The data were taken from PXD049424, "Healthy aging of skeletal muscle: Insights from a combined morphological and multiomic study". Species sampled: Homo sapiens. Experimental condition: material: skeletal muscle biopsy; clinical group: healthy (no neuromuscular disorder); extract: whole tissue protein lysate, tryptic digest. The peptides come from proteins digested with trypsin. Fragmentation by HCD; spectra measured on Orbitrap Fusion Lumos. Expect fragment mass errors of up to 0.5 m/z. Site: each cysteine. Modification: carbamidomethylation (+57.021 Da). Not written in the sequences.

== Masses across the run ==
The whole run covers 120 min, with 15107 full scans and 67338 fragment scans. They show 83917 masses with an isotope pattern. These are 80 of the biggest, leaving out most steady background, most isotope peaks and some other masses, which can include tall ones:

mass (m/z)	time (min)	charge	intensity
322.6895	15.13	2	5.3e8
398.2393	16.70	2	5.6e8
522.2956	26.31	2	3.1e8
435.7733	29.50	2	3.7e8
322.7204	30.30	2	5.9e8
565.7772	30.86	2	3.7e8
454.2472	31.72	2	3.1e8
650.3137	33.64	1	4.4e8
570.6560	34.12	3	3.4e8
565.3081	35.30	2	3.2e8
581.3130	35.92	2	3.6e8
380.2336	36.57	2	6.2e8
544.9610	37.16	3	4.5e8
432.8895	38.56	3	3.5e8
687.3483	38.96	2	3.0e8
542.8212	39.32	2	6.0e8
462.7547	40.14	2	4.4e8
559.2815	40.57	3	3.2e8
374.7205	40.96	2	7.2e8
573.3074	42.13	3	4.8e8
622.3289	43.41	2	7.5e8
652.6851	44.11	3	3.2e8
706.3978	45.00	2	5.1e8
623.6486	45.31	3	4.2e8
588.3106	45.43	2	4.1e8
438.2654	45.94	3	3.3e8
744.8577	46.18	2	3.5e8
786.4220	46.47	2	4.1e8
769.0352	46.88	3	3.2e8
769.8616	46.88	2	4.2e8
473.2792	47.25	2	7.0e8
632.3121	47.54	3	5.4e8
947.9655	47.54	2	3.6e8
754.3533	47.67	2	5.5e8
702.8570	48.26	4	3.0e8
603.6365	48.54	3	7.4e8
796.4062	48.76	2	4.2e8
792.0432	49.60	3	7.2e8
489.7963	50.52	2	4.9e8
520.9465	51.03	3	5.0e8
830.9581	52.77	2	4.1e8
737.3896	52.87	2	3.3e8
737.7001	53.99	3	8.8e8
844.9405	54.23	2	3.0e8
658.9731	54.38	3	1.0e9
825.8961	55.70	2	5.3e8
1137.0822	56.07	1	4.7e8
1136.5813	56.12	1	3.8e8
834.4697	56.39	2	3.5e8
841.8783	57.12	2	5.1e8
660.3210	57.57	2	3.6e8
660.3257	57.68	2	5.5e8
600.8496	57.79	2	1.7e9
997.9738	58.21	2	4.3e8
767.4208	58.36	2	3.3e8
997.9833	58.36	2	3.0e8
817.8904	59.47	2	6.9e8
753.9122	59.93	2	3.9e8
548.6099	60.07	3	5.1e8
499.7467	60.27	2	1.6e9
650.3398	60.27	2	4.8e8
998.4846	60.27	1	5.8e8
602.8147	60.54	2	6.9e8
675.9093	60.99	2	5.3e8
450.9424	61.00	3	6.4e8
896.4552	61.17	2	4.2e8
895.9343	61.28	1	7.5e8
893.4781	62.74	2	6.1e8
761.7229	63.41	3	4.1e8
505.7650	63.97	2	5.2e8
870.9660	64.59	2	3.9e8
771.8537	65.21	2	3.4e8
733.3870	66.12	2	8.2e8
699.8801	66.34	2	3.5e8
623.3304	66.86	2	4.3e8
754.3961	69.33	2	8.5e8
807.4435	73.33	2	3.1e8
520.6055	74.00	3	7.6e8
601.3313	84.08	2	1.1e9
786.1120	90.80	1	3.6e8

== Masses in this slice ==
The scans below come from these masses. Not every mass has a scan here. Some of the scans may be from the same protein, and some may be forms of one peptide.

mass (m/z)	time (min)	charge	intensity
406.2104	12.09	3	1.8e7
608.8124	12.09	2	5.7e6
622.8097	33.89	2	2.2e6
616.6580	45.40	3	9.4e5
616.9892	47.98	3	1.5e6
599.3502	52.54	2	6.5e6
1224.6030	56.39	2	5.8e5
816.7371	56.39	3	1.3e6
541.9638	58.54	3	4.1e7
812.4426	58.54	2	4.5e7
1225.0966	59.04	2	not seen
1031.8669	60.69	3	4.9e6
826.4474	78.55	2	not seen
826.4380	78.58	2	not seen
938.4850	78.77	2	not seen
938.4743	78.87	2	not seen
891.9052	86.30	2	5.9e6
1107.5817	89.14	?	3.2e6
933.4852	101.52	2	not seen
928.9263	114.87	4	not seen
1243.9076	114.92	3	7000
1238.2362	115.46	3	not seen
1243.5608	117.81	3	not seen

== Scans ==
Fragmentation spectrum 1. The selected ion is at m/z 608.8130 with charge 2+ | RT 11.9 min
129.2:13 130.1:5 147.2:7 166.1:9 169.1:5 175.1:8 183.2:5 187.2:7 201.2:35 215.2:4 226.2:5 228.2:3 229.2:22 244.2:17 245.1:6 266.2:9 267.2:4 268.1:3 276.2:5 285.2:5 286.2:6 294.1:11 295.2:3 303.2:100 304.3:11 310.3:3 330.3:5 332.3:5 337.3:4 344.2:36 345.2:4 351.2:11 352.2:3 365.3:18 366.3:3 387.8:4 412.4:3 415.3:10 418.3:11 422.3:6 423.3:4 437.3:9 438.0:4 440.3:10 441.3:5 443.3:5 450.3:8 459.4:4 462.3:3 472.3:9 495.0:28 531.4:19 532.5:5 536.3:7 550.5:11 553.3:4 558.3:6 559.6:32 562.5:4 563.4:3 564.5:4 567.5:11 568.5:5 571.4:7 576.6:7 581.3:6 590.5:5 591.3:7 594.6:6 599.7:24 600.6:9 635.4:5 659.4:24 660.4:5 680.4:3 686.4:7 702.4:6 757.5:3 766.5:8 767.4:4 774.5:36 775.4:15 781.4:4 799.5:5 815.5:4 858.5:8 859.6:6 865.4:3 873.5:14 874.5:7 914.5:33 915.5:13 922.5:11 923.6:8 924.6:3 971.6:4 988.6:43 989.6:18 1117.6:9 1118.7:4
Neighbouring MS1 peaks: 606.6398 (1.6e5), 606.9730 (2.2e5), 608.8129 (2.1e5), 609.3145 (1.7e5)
Ions assigned: 175.1 -> y1, 201.2 -> a2, 229.2 -> b2, 285.2 -> y2-H2O, 286.2 -> y2-NH3, 303.2 -> y2, 344.2 -> b3, 415.3 -> a4, 418.3 -> y3, 437.3 -> y7²⁺, 443.3 -> b4, 495.0 -> y8²⁺, 531.4 -> y4, 532.5 -> y4+i, 550.5 -> y9-H2O²⁺, 558.3 -> b5, 559.6 -> y9²⁺, 599.7 -> p-H2O²⁺, 659.4 -> y5, 660.4 -> y5+i, 686.4 -> b6, 757.5 -> y6-NH3, 774.5 -> y6, 775.4 -> y6+i, 781.4 -> b7-H2O, 799.5 -> b7, 873.5 -> y7, 874.5 -> y7+i, 914.5 -> b8, 915.5 -> b8+i, 971.6 -> y8-NH3, 988.6 -> y8, 989.6 -> y8+i, 1117.6 -> y9, 1118.7 -> y9+i
Leading candidate: VEDVDKLDQR (very strong, 99%)
Source protein: Glycogen phosphorylase, muscle form (PYGM, P11217)

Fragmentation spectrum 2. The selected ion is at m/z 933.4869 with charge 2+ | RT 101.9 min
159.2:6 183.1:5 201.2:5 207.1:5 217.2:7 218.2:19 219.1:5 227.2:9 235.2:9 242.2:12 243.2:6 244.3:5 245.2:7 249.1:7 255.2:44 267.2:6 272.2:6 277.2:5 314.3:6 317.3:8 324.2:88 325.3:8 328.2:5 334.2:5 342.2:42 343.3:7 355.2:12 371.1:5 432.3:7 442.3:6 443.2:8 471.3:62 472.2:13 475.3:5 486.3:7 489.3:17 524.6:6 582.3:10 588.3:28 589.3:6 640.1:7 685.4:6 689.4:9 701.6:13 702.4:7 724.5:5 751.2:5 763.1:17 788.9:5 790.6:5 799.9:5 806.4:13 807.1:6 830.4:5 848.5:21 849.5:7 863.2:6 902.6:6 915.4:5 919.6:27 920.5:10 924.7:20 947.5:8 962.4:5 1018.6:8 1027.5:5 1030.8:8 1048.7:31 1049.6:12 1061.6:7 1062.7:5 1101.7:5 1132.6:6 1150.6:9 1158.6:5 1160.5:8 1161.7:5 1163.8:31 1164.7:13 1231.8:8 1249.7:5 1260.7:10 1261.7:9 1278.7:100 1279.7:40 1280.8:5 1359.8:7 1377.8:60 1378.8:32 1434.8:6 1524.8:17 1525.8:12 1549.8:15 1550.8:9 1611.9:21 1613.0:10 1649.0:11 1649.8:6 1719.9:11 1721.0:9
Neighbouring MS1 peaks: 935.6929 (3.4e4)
Ions assigned: 201.2 -> y2-NH3, 218.2 -> y2, 227.2 -> a2, 255.2 -> b2, 314.3 -> a3, 317.3 -> y3, 324.2 -> b3-H2O, 342.2 -> b3, 432.3 -> y4, 471.3 -> b4-H2O, 472.2 -> b4-H2O+i, 489.3 -> b4, 582.3 -> y10²⁺, 588.3 -> y5 or b5, 685.4 -> b6-H2O, 689.4 -> y12²⁺, 701.6 -> y6, 702.4 -> y6+i, 763.1 -> y13²⁺, 790.6 -> a7, 806.4 -> y14²⁺, 830.4 -> y7-H2O, 848.5 -> y7, 849.5 -> y7+i, 902.6 -> y8-NH3, 919.6 -> y8, 920.5 -> y8+i, 924.7 -> p-H2O²⁺, 947.5 -> b8, 1018.6 -> b9, 1048.7 -> y9, 1049.6 -> y9+i, 1163.8 -> y10, 1164.7 -> y10+i, 1260.7 -> b11-H2O or y11-H2O, 1278.7 -> y11, 1279.7 -> y11+i, 1359.8 -> y12-H2O, 1377.8 -> y12, 1378.8 -> y12+i, 1434.8 -> b12, 1524.8 -> y13, 1525.8 -> y13+i, 1549.8 -> b13, 1550.8 -> b13+i, 1611.9 -> y14, 1613.0 -> y14+i, 1719.9 -> b15, 1721.0 -> b15+i
Leading candidate: [Formyl]-LLSFVDDEAFIRDVAK (strong, 90%)
Source protein: Glycogen phosphorylase, muscle form (PYGM, P11217)

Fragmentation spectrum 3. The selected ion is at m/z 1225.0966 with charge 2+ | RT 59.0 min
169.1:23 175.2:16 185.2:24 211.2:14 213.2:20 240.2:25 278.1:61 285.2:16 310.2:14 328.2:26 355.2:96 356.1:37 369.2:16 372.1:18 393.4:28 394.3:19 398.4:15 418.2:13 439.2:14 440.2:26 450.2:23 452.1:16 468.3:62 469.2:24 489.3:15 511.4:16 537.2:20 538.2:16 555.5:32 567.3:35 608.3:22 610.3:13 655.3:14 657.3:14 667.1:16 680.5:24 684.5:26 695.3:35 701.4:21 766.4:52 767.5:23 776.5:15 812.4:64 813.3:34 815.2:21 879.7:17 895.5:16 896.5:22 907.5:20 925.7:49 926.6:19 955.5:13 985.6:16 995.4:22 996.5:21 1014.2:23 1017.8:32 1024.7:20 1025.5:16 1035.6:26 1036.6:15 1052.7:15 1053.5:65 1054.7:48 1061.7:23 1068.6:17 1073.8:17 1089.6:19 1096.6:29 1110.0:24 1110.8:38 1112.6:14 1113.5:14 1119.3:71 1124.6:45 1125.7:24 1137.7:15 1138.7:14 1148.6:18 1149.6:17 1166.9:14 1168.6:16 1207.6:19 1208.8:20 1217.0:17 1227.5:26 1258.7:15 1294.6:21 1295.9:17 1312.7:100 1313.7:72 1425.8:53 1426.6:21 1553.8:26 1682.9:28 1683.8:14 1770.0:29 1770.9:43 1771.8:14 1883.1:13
Ions assigned: 185.2 -> a2, 213.2 -> b2, 278.1 -> y2, 310.2 -> b3, 393.4 -> y3, 450.2 -> y4, 567.3 -> b6, 608.3 -> y6, 680.5 -> b7, 695.3 -> y7, 766.4 -> y8, 895.5 -> y9, 896.5 -> b9, 1024.7 -> b10, 1025.5 -> b10+i, 1053.5 -> y11, 1054.7 -> y11+i, 1119.3 -> y23²⁺, 1124.6 -> y12, 1125.7 -> y12+i, 1137.7 -> b11, 1138.7 -> b11+i, 1207.6 -> y13-H2O or b12-NH3, 1312.7 -> y14, 1313.7 -> y14+i, 1425.8 -> y15, 1426.6 -> y15+i, 1553.8 -> y16, 1682.9 -> y17, 1770.0 -> y18, 1883.1 -> y19
Leading candidate: VIPAADLSEQISTAGTEASGTGN[Deamidated]MK (very strong, 98%)
Source protein: Glycogen phosphorylase, muscle form (PYGM, P11217)

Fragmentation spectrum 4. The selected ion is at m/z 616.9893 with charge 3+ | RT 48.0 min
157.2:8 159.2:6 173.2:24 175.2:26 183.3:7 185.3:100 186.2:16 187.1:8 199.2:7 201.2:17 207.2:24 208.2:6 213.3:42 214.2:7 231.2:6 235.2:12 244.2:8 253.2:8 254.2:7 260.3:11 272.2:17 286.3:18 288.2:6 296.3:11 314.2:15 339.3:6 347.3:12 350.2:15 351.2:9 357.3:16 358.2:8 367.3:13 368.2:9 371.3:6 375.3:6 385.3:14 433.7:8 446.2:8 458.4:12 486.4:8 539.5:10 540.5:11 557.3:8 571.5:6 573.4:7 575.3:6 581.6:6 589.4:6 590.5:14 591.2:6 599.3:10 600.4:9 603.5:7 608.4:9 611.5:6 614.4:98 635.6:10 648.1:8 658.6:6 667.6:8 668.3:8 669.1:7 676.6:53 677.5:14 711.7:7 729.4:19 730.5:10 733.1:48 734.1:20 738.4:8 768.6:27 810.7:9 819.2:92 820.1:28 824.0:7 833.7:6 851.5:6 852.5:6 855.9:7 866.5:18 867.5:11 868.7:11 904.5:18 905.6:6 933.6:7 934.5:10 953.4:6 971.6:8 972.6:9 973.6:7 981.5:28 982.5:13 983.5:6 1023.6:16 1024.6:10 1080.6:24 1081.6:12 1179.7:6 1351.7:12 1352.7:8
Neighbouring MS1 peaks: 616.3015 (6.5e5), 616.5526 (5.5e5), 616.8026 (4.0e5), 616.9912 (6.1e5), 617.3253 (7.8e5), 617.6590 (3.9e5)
Ions assigned: 157.2 -> y1-H2O, 175.2 -> y1, 185.3 -> a2, 213.3 -> b2, 272.2 -> y2-H2O, 286.3 -> a3, 296.3 -> b3-H2O, 314.2 -> b3, 347.3 -> y3, 357.3 -> a4, 367.3 -> b4-H2O, 385.3 -> b4, 446.2 -> y4, 590.5 -> y11²⁺, 614.4 -> y6, 648.1 -> y12²⁺, 676.6 -> y13²⁺, 729.4 -> y7, 730.5 -> y7+i, 733.1 -> y14²⁺, 768.6 -> y15²⁺, 819.2 -> y16²⁺, 866.5 -> y8, 867.5 -> y8+i, 868.7 -> y17²⁺ or b9, 981.5 -> y9, 982.5 -> y9+i, 1080.6 -> y10, 1081.6 -> y10+i, 1179.7 -> y11, 1351.7 -> y13, 1352.7 -> y13+i
Leading candidate: LVTAIGDVVN[Deamidated]HDPAVGDR (very strong, 99%)
Source protein: Glycogen phosphorylase, muscle form (PYGM, P11217)

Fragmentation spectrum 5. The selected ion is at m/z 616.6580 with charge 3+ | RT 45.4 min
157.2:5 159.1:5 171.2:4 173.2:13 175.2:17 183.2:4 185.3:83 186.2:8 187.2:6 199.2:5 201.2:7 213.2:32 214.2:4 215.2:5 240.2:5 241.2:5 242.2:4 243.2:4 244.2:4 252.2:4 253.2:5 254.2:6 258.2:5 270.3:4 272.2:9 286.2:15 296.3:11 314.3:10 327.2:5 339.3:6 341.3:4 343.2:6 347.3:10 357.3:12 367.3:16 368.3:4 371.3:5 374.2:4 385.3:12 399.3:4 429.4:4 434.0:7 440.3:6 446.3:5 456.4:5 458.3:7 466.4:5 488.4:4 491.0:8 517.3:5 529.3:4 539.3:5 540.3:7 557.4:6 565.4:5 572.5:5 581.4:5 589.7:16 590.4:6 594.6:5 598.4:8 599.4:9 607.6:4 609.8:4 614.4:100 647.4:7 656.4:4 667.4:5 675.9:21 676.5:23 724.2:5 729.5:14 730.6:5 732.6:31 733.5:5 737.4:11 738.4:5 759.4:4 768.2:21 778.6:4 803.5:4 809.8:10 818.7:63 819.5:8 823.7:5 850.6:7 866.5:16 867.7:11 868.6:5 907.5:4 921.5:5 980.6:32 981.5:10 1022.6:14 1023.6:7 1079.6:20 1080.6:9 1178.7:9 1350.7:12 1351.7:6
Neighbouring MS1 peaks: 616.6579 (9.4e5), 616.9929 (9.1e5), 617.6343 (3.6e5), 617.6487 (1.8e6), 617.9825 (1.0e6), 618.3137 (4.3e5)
Relative to scan 4, the neutral mass is about 0.99 Da lighter. Recurring here: scan 4's b4, y1, y3, y4, y6, y7, y8 and y15²⁺.
Ions assigned: 157.2 -> y1-H2O, 175.2 -> y1, 185.3 -> a2, 213.2 -> b2, 272.2 -> y2-H2O, 286.2 -> a3, 296.3 -> b3-H2O, 314.3 -> b3, 347.3 -> y3, 357.3 -> a4, 367.3 -> b4-H2O, 368.3 -> b4-H2O+i, 385.3 -> b4, 446.3 -> y4, 491.0 -> y9²⁺, 517.3 -> y5, 589.7 -> y11²⁺, 614.4 -> y6, 647.4 -> y12²⁺, 675.9 -> y13²⁺, 729.5 -> y7, 730.6 -> y7+i, 732.6 -> y14²⁺, 768.2 -> y15²⁺, 818.7 -> y16²⁺, 850.6 -> b9-H2O, 866.5 -> y8, 867.7 -> y8+i, 980.6 -> y9, 981.5 -> y9+i, 1079.6 -> y10, 1080.6 -> y10+i, 1178.7 -> y11, 1350.7 -> y13, 1351.7 -> y13+i
Leading candidate: LVTAIGDVVNHDPAVGDR (very strong, 99%)
Source protein: Glycogen phosphorylase, muscle form (PYGM, P11217)

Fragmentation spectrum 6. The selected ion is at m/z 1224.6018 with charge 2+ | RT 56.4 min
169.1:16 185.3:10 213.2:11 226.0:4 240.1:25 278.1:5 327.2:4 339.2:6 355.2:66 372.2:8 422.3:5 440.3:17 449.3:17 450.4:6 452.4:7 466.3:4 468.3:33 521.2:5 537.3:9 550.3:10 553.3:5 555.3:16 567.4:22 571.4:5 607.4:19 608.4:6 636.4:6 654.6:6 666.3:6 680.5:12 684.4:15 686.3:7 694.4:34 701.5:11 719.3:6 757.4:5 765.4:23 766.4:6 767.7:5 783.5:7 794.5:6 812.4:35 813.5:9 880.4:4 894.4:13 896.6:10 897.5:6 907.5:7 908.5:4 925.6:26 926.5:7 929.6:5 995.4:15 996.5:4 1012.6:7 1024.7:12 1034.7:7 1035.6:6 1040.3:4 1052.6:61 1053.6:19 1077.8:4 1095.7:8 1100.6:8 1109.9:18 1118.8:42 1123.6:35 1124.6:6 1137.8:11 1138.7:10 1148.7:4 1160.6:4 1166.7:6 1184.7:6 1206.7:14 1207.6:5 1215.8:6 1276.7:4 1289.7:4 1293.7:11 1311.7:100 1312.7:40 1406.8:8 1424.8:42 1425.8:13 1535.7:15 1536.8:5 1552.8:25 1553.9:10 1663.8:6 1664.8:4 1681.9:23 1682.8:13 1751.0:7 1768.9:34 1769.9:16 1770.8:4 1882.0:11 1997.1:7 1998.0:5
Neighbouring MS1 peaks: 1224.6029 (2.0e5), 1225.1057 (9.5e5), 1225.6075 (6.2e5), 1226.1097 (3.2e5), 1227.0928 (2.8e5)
Relative to scan 3, this peptide measures about 0.99 Da lighter. Shared peaks include that scan's b2, b6, b7, b9, b10, b11, y2 and y23²⁺.
Ions assigned: 185.3 -> a2, 213.2 -> b2, 278.1 -> y2, 449.3 -> y4, 450.4 -> y4+i, 452.4 -> b5, 550.3 -> y5, 567.4 -> b6, 607.4 -> y6, 608.4 -> y6+i, 680.5 -> b7, 694.4 -> y7, 765.4 -> y8, 766.4 -> y8+i, 767.7 -> b8, 894.4 -> y9, 896.6 -> b9, 897.5 -> b9+i, 995.4 -> y10, 996.5 -> y10+i, 1024.7 -> b10, 1034.7 -> y21²⁺, 1052.6 -> y11, 1053.6 -> y11+i, 1118.8 -> y23²⁺, 1123.6 -> y12, 1124.6 -> y12+i, 1137.8 -> b11, 1206.7 -> b12-H2O, 1215.8 -> p-H2O²⁺, 1293.7 -> y14-H2O, 1311.7 -> y14, 1312.7 -> y14+i, 1406.8 -> y15-H2O, 1424.8 -> y15, 1425.8 -> y15+i, 1552.8 -> y16, 1553.9 -> y16+i, 1663.8 -> y17-H2O, 1681.9 -> y17, 1682.8 -> y17+i, 1751.0 -> y18-H2O, 1768.9 -> y18, 1769.9 -> y18+i, 1882.0 -> y19, 1997.1 -> y20, 1998.0 -> y20+i
Leading candidate: VIPAADLSEQISTAGTEASGTGNMK (very strong, 99%)
Source protein: Glycogen phosphorylase, muscle form (PYGM, P11217)

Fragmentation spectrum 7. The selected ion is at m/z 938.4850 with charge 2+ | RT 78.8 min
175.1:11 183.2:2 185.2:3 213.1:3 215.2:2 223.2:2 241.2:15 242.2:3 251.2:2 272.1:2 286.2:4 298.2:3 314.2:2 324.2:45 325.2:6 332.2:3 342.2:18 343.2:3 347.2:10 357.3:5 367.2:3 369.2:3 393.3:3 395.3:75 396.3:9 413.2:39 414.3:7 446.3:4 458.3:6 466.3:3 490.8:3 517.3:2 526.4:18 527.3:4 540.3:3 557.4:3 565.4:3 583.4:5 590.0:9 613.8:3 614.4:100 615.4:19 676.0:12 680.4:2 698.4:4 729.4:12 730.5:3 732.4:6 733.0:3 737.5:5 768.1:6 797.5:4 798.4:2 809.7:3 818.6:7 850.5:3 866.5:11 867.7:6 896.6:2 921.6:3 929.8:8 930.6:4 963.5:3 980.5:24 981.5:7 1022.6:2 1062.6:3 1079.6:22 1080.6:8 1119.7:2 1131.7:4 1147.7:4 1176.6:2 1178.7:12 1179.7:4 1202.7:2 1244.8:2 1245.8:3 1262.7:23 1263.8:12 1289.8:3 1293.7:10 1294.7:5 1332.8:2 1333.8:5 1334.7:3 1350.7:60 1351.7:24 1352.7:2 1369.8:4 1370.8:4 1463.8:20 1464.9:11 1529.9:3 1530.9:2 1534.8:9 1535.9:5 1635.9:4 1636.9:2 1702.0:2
Against scan 5, this peptide measures about 28.00 Da heavier. Recurring here: that scan's y9²⁺, y10, y11, y11²⁺, y13, y13²⁺, y14²⁺ and y16²⁺. Shifted by that mass: that scan's b2 to 241.2, b3 to 342.2, b4 to 413.2.
Ions assigned: 175.1 -> y1, 213.1 -> a2, 223.2 -> b2-H2O, 241.2 -> b2, 272.1 -> y2-H2O, 314.2 -> a3, 324.2 -> b3-H2O, 342.2 -> b3, 347.2 -> y3, 395.3 -> b4-H2O, 396.3 -> b4-H2O+i, 413.2 -> b4, 414.3 -> b4+i, 446.3 -> y4, 490.8 -> y9²⁺, 517.3 -> y5, 526.4 -> b5, 527.3 -> b5+i, 540.3 -> y10²⁺, 583.4 -> b6, 590.0 -> y11²⁺, 614.4 -> y6, 615.4 -> y6+i, 676.0 -> y13²⁺, 680.4 -> b7-H2O, 698.4 -> b7, 729.4 -> y7, 730.5 -> y7+i, 732.4 -> y14²⁺, 797.5 -> b8, 798.4 -> b8+i, 818.6 -> y16²⁺, 866.5 -> y8, 867.7 -> y8+i, 896.6 -> b9, 963.5 -> y9-NH3, 980.5 -> y9, 981.5 -> y9+i, 1062.6 -> y10-NH3, 1079.6 -> y10, 1080.6 -> y10+i, 1119.7 -> a11, 1147.7 -> b11, 1178.7 -> y11, 1179.7 -> y11+i, 1244.8 -> b12-H2O, 1245.8 -> b12-NH3, 1262.7 -> b12, 1263.8 -> b12+i, 1293.7 -> y12, 1294.7 -> y12+i, 1332.8 -> y13-H2O, 1333.8 -> y13-NH3, 1334.7 -> y13-NH3+i, 1350.7 -> y13, 1351.7 -> y13+i, 1463.8 -> y14, 1464.9 -> y14+i, 1529.9 -> b15, 1530.9 -> b15+i, 1534.8 -> y15, 1535.9 -> y15+i, 1635.9 -> y16, 1636.9 -> y16+i, 1702.0 -> b17
Leading candidate: [Formyl]-LVTAIGDVVNHDPAVGDR (strong, 90%)
Source protein: Glycogen phosphorylase, muscle form (PYGM, P11217)

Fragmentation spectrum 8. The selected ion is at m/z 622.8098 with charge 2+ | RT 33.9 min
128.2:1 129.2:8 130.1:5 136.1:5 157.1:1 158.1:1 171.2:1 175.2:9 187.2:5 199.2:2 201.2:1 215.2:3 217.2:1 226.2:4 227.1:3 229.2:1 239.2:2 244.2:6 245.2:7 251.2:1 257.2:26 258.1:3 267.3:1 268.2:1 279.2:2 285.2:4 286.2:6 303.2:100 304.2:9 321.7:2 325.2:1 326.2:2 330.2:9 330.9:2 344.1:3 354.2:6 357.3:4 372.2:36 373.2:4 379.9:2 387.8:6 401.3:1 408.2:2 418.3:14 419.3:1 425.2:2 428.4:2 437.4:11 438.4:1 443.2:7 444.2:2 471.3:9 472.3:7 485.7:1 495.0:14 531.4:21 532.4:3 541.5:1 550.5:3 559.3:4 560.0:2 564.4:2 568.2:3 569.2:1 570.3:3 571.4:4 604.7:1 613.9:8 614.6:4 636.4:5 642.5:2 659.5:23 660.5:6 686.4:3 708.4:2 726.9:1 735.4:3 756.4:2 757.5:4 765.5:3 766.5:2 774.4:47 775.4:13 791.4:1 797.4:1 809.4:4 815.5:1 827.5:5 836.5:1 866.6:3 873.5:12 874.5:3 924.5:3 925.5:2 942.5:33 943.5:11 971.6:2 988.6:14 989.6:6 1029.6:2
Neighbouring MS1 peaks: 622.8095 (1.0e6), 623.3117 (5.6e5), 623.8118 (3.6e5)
Relative to scan 1, the neutral mass is about 27.99 Da heavier. Shared peaks include scan 1's y4, y5, y6, y7, y7²⁺, y8, y8²⁺ and y9²⁺. Moved by the same mass: scan 1's b2 to 257.2, b3 to 372.2, b4 to 471.3, b7 to 827.5, b8 to 942.5.
Ions assigned: 175.2 -> y1, 257.2 -> b2, 285.2 -> y2-H2O, 286.2 -> y2-NH3, 303.2 -> y2, 330.2 -> y5²⁺, 344.1 -> a3, 354.2 -> b3-H2O, 372.2 -> b3, 373.2 -> b3+i, 387.8 -> y6²⁺, 418.3 -> y3, 419.3 -> y3+i, 437.4 -> y7²⁺, 443.2 -> a4, 471.3 -> b4, 495.0 -> y8²⁺, 531.4 -> y4, 532.4 -> y4+i, 559.3 -> y9²⁺, 568.2 -> b5-H2O, 569.2 -> b5-H2O+i, 613.9 -> p-H2O²⁺, 659.5 -> y5, 660.5 -> y5+i, 686.4 -> a6, 757.5 -> y6-NH3, 774.4 -> y6, 775.4 -> y6+i, 809.4 -> b7-H2O, 827.5 -> b7, 873.5 -> y7, 874.5 -> y7+i, 924.5 -> b8-H2O, 942.5 -> b8, 943.5 -> b8+i, 988.6 -> y8, 989.6 -> y8+i
Leading candidate: [Formyl]-VEDVDKLDQR (strong, 85%)
Source protein: Glycogen phosphorylase, muscle form (PYGM, P11217)

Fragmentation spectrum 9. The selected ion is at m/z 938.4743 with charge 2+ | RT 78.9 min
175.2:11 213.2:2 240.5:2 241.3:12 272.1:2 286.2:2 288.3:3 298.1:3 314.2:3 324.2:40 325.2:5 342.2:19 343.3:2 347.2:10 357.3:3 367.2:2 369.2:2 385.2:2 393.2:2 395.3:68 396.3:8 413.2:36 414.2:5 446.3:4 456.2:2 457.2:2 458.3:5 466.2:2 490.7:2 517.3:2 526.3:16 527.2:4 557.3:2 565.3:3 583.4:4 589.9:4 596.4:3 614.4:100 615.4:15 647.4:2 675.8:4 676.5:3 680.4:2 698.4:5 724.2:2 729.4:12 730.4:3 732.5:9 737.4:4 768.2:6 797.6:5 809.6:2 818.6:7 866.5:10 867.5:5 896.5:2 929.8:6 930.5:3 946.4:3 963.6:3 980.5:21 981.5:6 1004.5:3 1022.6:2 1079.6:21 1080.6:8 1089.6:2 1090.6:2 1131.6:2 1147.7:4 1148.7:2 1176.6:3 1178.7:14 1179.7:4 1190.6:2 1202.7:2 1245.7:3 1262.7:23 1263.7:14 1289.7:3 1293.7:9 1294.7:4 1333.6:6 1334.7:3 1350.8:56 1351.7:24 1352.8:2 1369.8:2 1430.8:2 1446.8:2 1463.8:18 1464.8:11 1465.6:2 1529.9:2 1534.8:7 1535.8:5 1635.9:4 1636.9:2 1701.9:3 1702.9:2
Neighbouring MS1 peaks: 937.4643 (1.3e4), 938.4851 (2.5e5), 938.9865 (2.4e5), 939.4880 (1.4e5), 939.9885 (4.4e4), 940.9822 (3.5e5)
The same precursor as scan 7 and at about the same time. The peaks in common include that scan's y11²⁺, y12, y13, y14, y14²⁺, y15, y16 and y16²⁺.
Ions assigned: 175.2 -> y1, 213.2 -> a2, 241.3 -> b2, 272.1 -> y2-H2O, 314.2 -> a3, 324.2 -> b3-H2O, 342.2 -> b3, 347.2 -> y3, 385.2 -> a4, 395.3 -> b4-H2O, 396.3 -> b4-H2O+i, 413.2 -> b4, 414.2 -> b4+i, 446.3 -> y4, 517.3 -> y5, 526.3 -> b5, 527.2 -> b5+i, 583.4 -> b6, 589.9 -> y11²⁺, 596.4 -> y6-H2O, 614.4 -> y6, 615.4 -> y6+i, 647.4 -> y12²⁺, 680.4 -> b7-H2O, 698.4 -> b7, 729.4 -> y7, 730.4 -> y7+i, 732.5 -> y14²⁺, 797.6 -> b8, 818.6 -> y16²⁺, 866.5 -> y8, 867.5 -> y8+i, 896.5 -> b9, 963.6 -> y9-NH3, 980.5 -> y9, 981.5 -> y9+i, 1079.6 -> y10, 1080.6 -> y10+i, 1147.7 -> b11, 1148.7 -> b11+i, 1178.7 -> y11, 1179.7 -> y11+i, 1245.7 -> b12-NH3, 1262.7 -> b12, 1263.7 -> b12+i, 1293.7 -> y12, 1294.7 -> y12+i, 1333.6 -> y13-NH3, 1334.7 -> y13-NH3+i, 1350.8 -> y13, 1351.7 -> y13+i, 1430.8 -> b14, 1446.8 -> y14-NH3, 1463.8 -> y14, 1464.8 -> y14+i, 1529.9 -> b15, 1534.8 -> y15, 1535.8 -> y15+i, 1635.9 -> y16, 1636.9 -> y16+i, 1701.9 -> b17, 1702.9 -> b17+i
Leading candidate: [Formyl]-LVTAIGDVVNHDPAVGDR (strong, 90%)
Source protein: Glycogen phosphorylase, muscle form (PYGM, P11217)

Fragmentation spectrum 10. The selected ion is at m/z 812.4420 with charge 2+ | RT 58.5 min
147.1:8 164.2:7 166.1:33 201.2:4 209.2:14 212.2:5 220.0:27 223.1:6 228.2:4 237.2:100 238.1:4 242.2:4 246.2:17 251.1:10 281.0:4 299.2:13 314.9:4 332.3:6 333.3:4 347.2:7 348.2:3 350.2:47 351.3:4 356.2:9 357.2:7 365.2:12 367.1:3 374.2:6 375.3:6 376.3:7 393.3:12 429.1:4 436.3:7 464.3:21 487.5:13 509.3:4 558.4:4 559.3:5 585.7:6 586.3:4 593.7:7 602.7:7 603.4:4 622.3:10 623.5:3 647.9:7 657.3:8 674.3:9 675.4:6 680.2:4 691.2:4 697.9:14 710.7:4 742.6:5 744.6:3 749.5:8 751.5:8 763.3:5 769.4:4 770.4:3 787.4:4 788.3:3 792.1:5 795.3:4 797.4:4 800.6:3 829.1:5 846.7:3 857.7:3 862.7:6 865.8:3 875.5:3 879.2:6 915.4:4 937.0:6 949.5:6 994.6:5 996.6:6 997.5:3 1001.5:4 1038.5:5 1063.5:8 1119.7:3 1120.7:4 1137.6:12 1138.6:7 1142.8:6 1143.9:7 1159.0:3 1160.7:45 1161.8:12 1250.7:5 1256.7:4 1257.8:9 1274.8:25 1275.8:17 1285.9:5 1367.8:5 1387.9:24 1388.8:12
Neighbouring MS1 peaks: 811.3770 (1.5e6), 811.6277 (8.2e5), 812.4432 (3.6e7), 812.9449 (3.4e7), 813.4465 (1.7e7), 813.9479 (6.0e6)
Ions assigned: 147.1 -> y1, 209.2 -> a2, 237.2 -> b2, 246.2 -> y2, 332.3 -> b3-H2O, 350.2 -> b3, 351.3 -> b3+i, 356.2 -> y3-H2O, 374.2 -> y3, 436.3 -> a4, 464.3 -> b4, 487.5 -> y4, 657.3 -> b6-H2O, 675.4 -> b6, 749.5 -> y6, 875.5 -> b8, 994.6 -> a9, 1137.6 -> b10, 1138.6 -> b10+i, 1160.7 -> y10, 1161.8 -> y10+i, 1250.7 -> b11, 1256.7 -> y11-H2O, 1274.8 -> y11, 1275.8 -> y11+i, 1387.9 -> y12, 1388.8 -> y12+i
Leading candidate: VHINPNSLFDIQVK (very strong, 99%)
Source protein: Glycogen phosphorylase, muscle form (PYGM, P11217)

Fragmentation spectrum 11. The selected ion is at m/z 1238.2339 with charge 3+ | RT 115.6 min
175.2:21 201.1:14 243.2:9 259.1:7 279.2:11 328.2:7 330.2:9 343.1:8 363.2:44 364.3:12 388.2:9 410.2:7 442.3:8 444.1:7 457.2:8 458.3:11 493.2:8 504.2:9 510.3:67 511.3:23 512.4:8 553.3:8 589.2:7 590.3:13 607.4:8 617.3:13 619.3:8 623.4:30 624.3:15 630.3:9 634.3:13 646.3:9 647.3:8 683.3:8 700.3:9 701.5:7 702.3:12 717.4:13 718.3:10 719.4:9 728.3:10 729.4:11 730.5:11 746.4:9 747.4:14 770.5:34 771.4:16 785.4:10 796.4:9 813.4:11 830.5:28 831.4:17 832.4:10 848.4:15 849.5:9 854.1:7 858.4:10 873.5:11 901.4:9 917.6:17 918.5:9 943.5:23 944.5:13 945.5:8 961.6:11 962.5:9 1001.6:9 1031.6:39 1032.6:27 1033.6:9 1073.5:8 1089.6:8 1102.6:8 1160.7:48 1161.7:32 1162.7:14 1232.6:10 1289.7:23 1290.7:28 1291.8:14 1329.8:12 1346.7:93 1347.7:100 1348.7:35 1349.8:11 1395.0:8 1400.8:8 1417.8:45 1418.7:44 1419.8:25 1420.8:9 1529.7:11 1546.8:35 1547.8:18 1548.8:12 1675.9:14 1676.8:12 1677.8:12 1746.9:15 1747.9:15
Ions assigned: 175.2 -> y1, 279.2 -> b2, 363.2 -> y3, 510.3 -> y4, 511.3 -> y4+i, 623.4 -> y5, 624.3 -> y5+i, 634.3 -> b6, 683.3 -> b13²⁺, 729.4 -> b7-H2O, 730.5 -> b7-NH3, 747.4 -> b7, 770.5 -> y6, 771.4 -> y6+i, 830.5 -> b8-H2O, 831.4 -> b8-H2O+i, 848.4 -> b8, 849.5 -> b8+i, 854.1 -> b17²⁺, 917.6 -> y7, 918.5 -> y7+i, 943.5 -> b9-H2O, 961.6 -> b9, 1001.6 -> b10-NH3, 1031.6 -> y8, 1032.6 -> y8+i, 1102.6 -> b11-NH3, 1160.7 -> y9, 1161.7 -> y9+i, 1289.7 -> y10, 1346.7 -> y11, 1347.7 -> b13-H2O, 1348.7 -> b13-H2O+i, 1400.8 -> y12-NH3, 1417.8 -> y12, 1418.7 -> y12+i, 1529.7 -> y13-NH3, 1546.8 -> y13, 1547.8 -> y13+i, 1675.9 -> y14, 1676.8 -> y14+i, 1746.9 -> y15, 1747.9 -> y15+i
Leading candidate: FMLNGALTIGTMDGANVEMAEEAGEENFFIFGMR (very strong, 99%)
Source protein: Glycogen phosphorylase, muscle form (PYGM, P11217)

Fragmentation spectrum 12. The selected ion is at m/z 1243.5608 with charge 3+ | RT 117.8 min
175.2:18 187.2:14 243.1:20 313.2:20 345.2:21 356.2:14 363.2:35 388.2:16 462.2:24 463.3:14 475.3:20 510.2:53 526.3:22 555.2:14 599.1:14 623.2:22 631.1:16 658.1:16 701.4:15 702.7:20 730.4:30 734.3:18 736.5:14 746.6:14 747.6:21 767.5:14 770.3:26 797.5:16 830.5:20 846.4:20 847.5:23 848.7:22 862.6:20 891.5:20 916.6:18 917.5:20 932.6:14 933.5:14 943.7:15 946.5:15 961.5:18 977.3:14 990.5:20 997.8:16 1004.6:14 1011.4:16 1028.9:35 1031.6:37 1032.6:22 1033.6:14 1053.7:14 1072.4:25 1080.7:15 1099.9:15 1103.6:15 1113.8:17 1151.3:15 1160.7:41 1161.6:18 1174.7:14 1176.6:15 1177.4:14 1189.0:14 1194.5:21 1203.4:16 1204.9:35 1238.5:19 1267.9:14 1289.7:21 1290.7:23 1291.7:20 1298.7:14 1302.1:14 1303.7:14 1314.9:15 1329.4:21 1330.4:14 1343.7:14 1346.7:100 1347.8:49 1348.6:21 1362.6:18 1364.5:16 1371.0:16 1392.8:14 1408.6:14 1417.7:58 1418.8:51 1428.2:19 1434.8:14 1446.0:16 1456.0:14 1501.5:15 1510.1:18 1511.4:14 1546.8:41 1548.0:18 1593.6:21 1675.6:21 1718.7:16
Relative to scan 11, the neutral mass is about 15.98 Da heavier. Shared peaks include that scan's y6, y7, y8, y9, y10, y11, y12 and y13.
Ions assigned: 175.2 -> y1, 345.2 -> y3-H2O, 363.2 -> y3, 510.2 -> y4, 730.4 -> b7-NH3, 770.3 -> y6, 830.5 -> b8-H2O, 917.5 -> y7, 1031.6 -> y8, 1032.6 -> y8+i, 1053.7 -> y18²⁺, 1160.7 -> y9, 1161.6 -> y9+i, 1174.7 -> y21²⁺, 1289.7 -> y10, 1346.7 -> y11, 1347.8 -> y11+i, 1417.7 -> y12, 1418.8 -> y12+i, 1546.8 -> y13, 1548.0 -> y13+i
Leading candidate: FMLNGALTIGTM[Oxidation]DGANVEMAEEAGEENFFIFGMR (moderate, 75%); or FMLNGALTIGTMDGANVEM[Oxidation]AEEAGEENFFIFGMR (very weak, 25%)
Source protein: Glycogen phosphorylase, muscle form (PYGM, P11217)

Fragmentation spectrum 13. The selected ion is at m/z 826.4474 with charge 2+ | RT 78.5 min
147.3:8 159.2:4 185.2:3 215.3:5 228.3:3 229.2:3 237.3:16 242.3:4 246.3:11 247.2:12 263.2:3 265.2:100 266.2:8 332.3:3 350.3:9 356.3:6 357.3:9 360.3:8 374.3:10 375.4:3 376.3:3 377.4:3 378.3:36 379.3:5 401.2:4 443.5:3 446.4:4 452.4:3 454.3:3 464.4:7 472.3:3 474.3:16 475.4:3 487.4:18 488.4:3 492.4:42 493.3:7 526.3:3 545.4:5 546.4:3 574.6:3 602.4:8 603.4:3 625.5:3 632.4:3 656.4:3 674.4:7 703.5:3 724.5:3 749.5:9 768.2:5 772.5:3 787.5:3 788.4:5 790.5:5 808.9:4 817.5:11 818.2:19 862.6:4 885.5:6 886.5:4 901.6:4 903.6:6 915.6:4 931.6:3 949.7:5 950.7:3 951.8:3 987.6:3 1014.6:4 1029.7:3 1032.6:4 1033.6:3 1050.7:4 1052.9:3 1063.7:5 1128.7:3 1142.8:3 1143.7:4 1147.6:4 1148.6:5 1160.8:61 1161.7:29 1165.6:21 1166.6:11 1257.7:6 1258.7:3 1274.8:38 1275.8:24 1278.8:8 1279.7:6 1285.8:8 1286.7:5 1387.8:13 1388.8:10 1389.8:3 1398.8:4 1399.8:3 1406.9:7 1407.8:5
Against scan 10, the neutral mass is about 28.01 Da heavier. Recurring here: scan 10's y1, y2, y3, y4, y6, y10, y11 and y12. Moved by the same mass: that scan's b2 to 265.2, b3 to 378.3, b4 to 492.4, b6 to 703.5, b8 to 903.6.
Ions assigned: 147.3 -> y1, 228.3 -> y2-H2O, 237.3 -> a2, 246.3 -> y2, 247.2 -> b2-H2O, 265.2 -> b2, 350.3 -> a3, 356.3 -> y3-H2O, 357.3 -> y3-NH3, 360.3 -> b3-H2O, 374.3 -> y3, 375.4 -> y3+i, 378.3 -> b3, 379.3 -> b3+i, 464.4 -> a4, 474.3 -> b4-H2O, 487.4 -> y4, 488.4 -> y4+i, 492.4 -> b4, 493.3 -> b4+i, 602.4 -> y5, 603.4 -> y5+i, 703.5 -> b6, 749.5 -> y6, 772.5 -> b7-H2O, 790.5 -> b7, 817.5 -> p-H2O²⁺, 862.6 -> y7, 885.5 -> b8-H2O, 903.6 -> b8, 931.6 -> y8-H2O, 949.7 -> y8, 950.7 -> y8+i, 1032.6 -> b9-H2O, 1050.7 -> b9, 1063.7 -> y9, 1142.8 -> y10-H2O, 1143.7 -> y10-NH3, 1147.6 -> b10-H2O, 1148.6 -> b10-NH3, 1160.8 -> y10, 1161.7 -> y10+i, 1165.6 -> b10, 1166.6 -> b10+i, 1257.7 -> y11-NH3, 1258.7 -> y11-NH3+i, 1274.8 -> y11, 1275.8 -> y11+i, 1278.8 -> b11, 1279.7 -> b11+i, 1387.8 -> y12, 1406.9 -> b12, 1407.8 -> b12+i
Leading candidate: [Formyl]-VHINPNSLFDIQVK (strong, 85%)
Source protein: Glycogen phosphorylase, muscle form (PYGM, P11217)

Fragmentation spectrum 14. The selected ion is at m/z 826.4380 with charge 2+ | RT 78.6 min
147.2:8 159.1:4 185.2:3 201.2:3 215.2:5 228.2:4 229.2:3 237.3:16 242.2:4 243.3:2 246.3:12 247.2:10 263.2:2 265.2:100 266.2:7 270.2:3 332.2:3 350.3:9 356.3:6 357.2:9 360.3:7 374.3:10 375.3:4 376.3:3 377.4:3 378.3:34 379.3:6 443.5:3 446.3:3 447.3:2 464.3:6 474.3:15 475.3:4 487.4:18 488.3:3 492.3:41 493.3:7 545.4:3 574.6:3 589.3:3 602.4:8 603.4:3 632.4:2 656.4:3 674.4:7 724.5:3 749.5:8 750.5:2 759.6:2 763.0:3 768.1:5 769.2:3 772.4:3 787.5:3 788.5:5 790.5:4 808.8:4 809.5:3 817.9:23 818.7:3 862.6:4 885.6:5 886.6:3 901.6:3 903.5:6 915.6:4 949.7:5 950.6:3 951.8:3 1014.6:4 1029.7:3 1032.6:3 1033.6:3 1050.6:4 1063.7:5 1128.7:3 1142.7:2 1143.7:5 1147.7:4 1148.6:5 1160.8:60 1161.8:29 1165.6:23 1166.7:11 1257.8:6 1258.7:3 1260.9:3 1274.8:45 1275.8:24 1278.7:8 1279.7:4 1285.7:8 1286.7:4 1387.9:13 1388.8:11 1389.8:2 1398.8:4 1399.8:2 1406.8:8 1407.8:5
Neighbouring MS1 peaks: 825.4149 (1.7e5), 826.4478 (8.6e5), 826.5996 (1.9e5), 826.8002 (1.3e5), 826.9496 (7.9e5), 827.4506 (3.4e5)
Same precursor as scan 13 and at about the same time. Shared peaks include scan 13's y5, y6, y7, y8, y9, y10, y11 and y12.
Ions assigned: 147.2 -> y1, 228.2 -> y2-H2O, 237.3 -> a2, 246.3 -> y2, 265.2 -> b2, 350.3 -> a3, 356.3 -> y3-H2O, 357.2 -> y3-NH3, 360.3 -> b3-H2O, 374.3 -> y3, 375.3 -> y3+i, 378.3 -> b3, 379.3 -> b3+i, 464.3 -> a4, 474.3 -> b4-H2O, 487.4 -> y4, 488.3 -> y4+i, 492.3 -> b4, 493.3 -> b4+i, 589.3 -> b5, 602.4 -> y5, 603.4 -> y5+i, 749.5 -> y6, 750.5 -> y6+i, 763.0 -> y13²⁺, 772.4 -> b7-H2O, 790.5 -> b7, 862.6 -> y7, 885.6 -> b8-H2O, 903.5 -> b8, 949.7 -> y8, 950.6 -> y8+i, 1032.6 -> b9-H2O, 1033.6 -> b9-NH3, 1050.6 -> b9, 1063.7 -> y9, 1142.7 -> y10-H2O, 1143.7 -> y10-NH3, 1147.7 -> b10-H2O, 1148.6 -> b10-NH3, 1160.8 -> y10, 1161.8 -> y10+i, 1165.6 -> b10, 1166.7 -> b10+i, 1257.8 -> y11-NH3, 1258.7 -> y11-NH3+i, 1274.8 -> y11, 1275.8 -> y11+i, 1278.7 -> b11, 1279.7 -> b11+i, 1387.9 -> y12, 1388.8 -> y12+i, 1406.8 -> b12, 1407.8 -> b12+i
Leading candidate: [Formyl]-VHINPNSLFDIQVK (strong, 85%)
Source protein: Glycogen phosphorylase, muscle form (PYGM, P11217)

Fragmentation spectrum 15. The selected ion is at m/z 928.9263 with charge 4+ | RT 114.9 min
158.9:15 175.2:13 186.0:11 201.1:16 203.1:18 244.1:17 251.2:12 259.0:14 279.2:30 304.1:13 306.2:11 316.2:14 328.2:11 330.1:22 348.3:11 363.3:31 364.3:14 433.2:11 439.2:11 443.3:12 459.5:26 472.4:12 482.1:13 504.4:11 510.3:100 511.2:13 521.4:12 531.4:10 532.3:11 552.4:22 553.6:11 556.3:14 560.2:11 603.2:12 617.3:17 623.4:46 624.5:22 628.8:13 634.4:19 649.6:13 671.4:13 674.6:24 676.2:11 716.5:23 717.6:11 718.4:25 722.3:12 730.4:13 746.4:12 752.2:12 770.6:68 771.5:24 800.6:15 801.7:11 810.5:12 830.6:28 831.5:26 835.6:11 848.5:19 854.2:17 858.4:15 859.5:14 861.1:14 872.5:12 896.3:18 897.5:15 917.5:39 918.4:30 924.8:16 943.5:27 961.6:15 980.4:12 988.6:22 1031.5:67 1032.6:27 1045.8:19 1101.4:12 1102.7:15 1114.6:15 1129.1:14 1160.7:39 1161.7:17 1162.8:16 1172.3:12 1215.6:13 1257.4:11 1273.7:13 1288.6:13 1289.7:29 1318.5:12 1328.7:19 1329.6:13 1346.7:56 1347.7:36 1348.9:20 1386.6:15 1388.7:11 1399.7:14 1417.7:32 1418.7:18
Same neutral mass as scan 11, in a different charge state. The peaks in common include that scan's y5, y6, y7, y8, y9, y10, y11 and y12.
Ions assigned: 175.2 -> y1, 251.2 -> a2, 279.2 -> b2, 306.2 -> y2, 363.3 -> y3, 459.5 -> y7²⁺, 510.3 -> y4, 511.2 -> y4+i, 623.4 -> y5, 624.5 -> y5+i, 634.4 -> b6, 730.4 -> b7-NH3, 770.6 -> y6, 771.5 -> y6+i, 848.5 -> b8, 854.2 -> b17²⁺, 917.5 -> y7, 924.8 -> p-H2O⁴⁺, 961.6 -> b9, 1031.5 -> y8, 1032.6 -> y8+i, 1160.7 -> y9, 1161.7 -> y9+i, 1289.7 -> y10, 1328.7 -> y11-H2O, 1329.6 -> y11-H2O+i, 1346.7 -> y11, 1347.7 -> y11+i, 1399.7 -> y12-H2O, 1417.7 -> y12, 1418.7 -> y12+i
Leading candidate: FMLNGALTIGTMDGANVEMAEEAGEENFFIFGMR (very strong, 99%)
Source protein: Glycogen phosphorylase, muscle form (PYGM, P11217)

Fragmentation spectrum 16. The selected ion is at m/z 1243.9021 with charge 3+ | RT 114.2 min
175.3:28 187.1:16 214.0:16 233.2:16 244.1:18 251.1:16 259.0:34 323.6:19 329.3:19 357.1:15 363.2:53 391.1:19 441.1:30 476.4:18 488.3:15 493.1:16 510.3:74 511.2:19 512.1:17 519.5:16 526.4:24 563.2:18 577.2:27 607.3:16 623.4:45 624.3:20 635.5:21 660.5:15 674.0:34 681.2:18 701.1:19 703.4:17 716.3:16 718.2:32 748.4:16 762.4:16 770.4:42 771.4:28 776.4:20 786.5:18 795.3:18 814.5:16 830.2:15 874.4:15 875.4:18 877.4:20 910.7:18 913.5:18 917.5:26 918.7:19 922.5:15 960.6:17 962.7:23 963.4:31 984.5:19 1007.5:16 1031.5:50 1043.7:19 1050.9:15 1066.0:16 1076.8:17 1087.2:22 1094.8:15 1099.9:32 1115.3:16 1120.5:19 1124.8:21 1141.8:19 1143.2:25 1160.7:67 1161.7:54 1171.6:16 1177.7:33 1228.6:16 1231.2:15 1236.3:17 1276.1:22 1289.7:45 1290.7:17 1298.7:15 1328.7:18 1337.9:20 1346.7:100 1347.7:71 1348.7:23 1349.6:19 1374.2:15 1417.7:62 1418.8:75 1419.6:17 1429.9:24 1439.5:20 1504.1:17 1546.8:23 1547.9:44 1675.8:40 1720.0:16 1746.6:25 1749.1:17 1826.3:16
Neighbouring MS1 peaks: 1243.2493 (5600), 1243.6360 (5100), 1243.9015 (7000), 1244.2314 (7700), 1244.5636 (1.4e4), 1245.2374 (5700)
Ions assigned: 251.1 -> a2, 363.2 -> y3, 510.3 -> y4, 511.2 -> y4+i, 607.3 -> a6, 623.4 -> y5, 624.3 -> y5+i, 635.5 -> b6, 674.0 -> y11²⁺, 748.4 -> b7, 770.4 -> y6, 917.5 -> y7, 962.7 -> b9, 1031.5 -> y8, 1120.5 -> b11, 1160.7 -> y9, 1161.7 -> y9+i, 1289.7 -> y10, 1290.7 -> y10+i, 1328.7 -> y11-H2O, 1346.7 -> y11, 1347.7 -> y11+i, 1417.7 -> y12, 1546.8 -> y13, 1675.8 -> y14
Leading candidate: FMLN[Deamidated]GALTIGTM[Oxidation]DGANVEMAEEAGEENFFIFGMR (weak, 40%); or FMLN[Deamidated]GALTIGTMDGANVEM[Oxidation]AEEAGEENFFIFGMR (very weak, 30%); or FMLNGALTIGTM[Oxidation]DGANVEMAEEAGEENFFIFGMR selected as M+1 (very weak, 5%)
Source protein: Glycogen phosphorylase, muscle form (PYGM, P11217), if the peptide is right

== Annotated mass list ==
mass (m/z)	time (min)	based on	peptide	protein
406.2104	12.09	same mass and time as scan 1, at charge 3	VEDVDKLDQR	PYGM
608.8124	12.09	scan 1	VEDVDKLDQR	PYGM
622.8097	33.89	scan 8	[Formyl]-VEDVDKLDQR	PYGM
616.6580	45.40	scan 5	LVTAIGDVVNHDPAVGDR	PYGM
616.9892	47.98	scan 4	LVTAIGDVVN[Deamidated]HDPAVGDR	PYGM
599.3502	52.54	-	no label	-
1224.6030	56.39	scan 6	VIPAADLSEQISTAGTEASGTGNMK	PYGM
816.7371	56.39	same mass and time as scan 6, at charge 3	VIPAADLSEQISTAGTEASGTGNMK	PYGM
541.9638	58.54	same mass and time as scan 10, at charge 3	VHINPNSLFDIQVK	PYGM
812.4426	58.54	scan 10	VHINPNSLFDIQVK	PYGM
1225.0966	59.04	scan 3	VIPAADLSEQISTAGTEASGTGN[Deamidated]MK	PYGM
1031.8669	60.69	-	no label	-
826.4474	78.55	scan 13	[Formyl]-VHINPNSLFDIQVK	PYGM
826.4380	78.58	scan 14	[Formyl]-VHINPNSLFDIQVK	PYGM
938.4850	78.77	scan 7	[Formyl]-LVTAIGDVVNHDPAVGDR	PYGM
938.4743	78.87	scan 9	[Formyl]-LVTAIGDVVNHDPAVGDR	PYGM
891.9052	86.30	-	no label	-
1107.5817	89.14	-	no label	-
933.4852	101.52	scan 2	[Formyl]-LLSFVDDEAFIRDVAK	PYGM
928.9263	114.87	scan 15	FMLNGALTIGTMDGANVEMAEEAGEENFFIFGMR	PYGM
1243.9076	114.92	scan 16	FMLN[Deamidated]GALTIGTM[Oxidation]DGANVEMAEEAGEENFFIFGMR (only a guess)	PYGM, if the peptide is right
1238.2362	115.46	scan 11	FMLNGALTIGTMDGANVEMAEEAGEENFFIFGMR	PYGM
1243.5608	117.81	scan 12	FMLNGALTIGTM[Oxidation]DGANVEMAEEAGEENFFIFGMR (site uncertain)	PYGM

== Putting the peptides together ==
- Scans 1, 2, 3, 4, 5, 6, 7, 8, 9, 10, 11, 12, 13, 14 and 15: 6 peptides of Glycogen phosphorylase, muscle form (PYGM, P11217). These scans cover residues 522-537, 556-569, 623-640 and 657-725 of its 842 residues. Scan 16 may belong here too.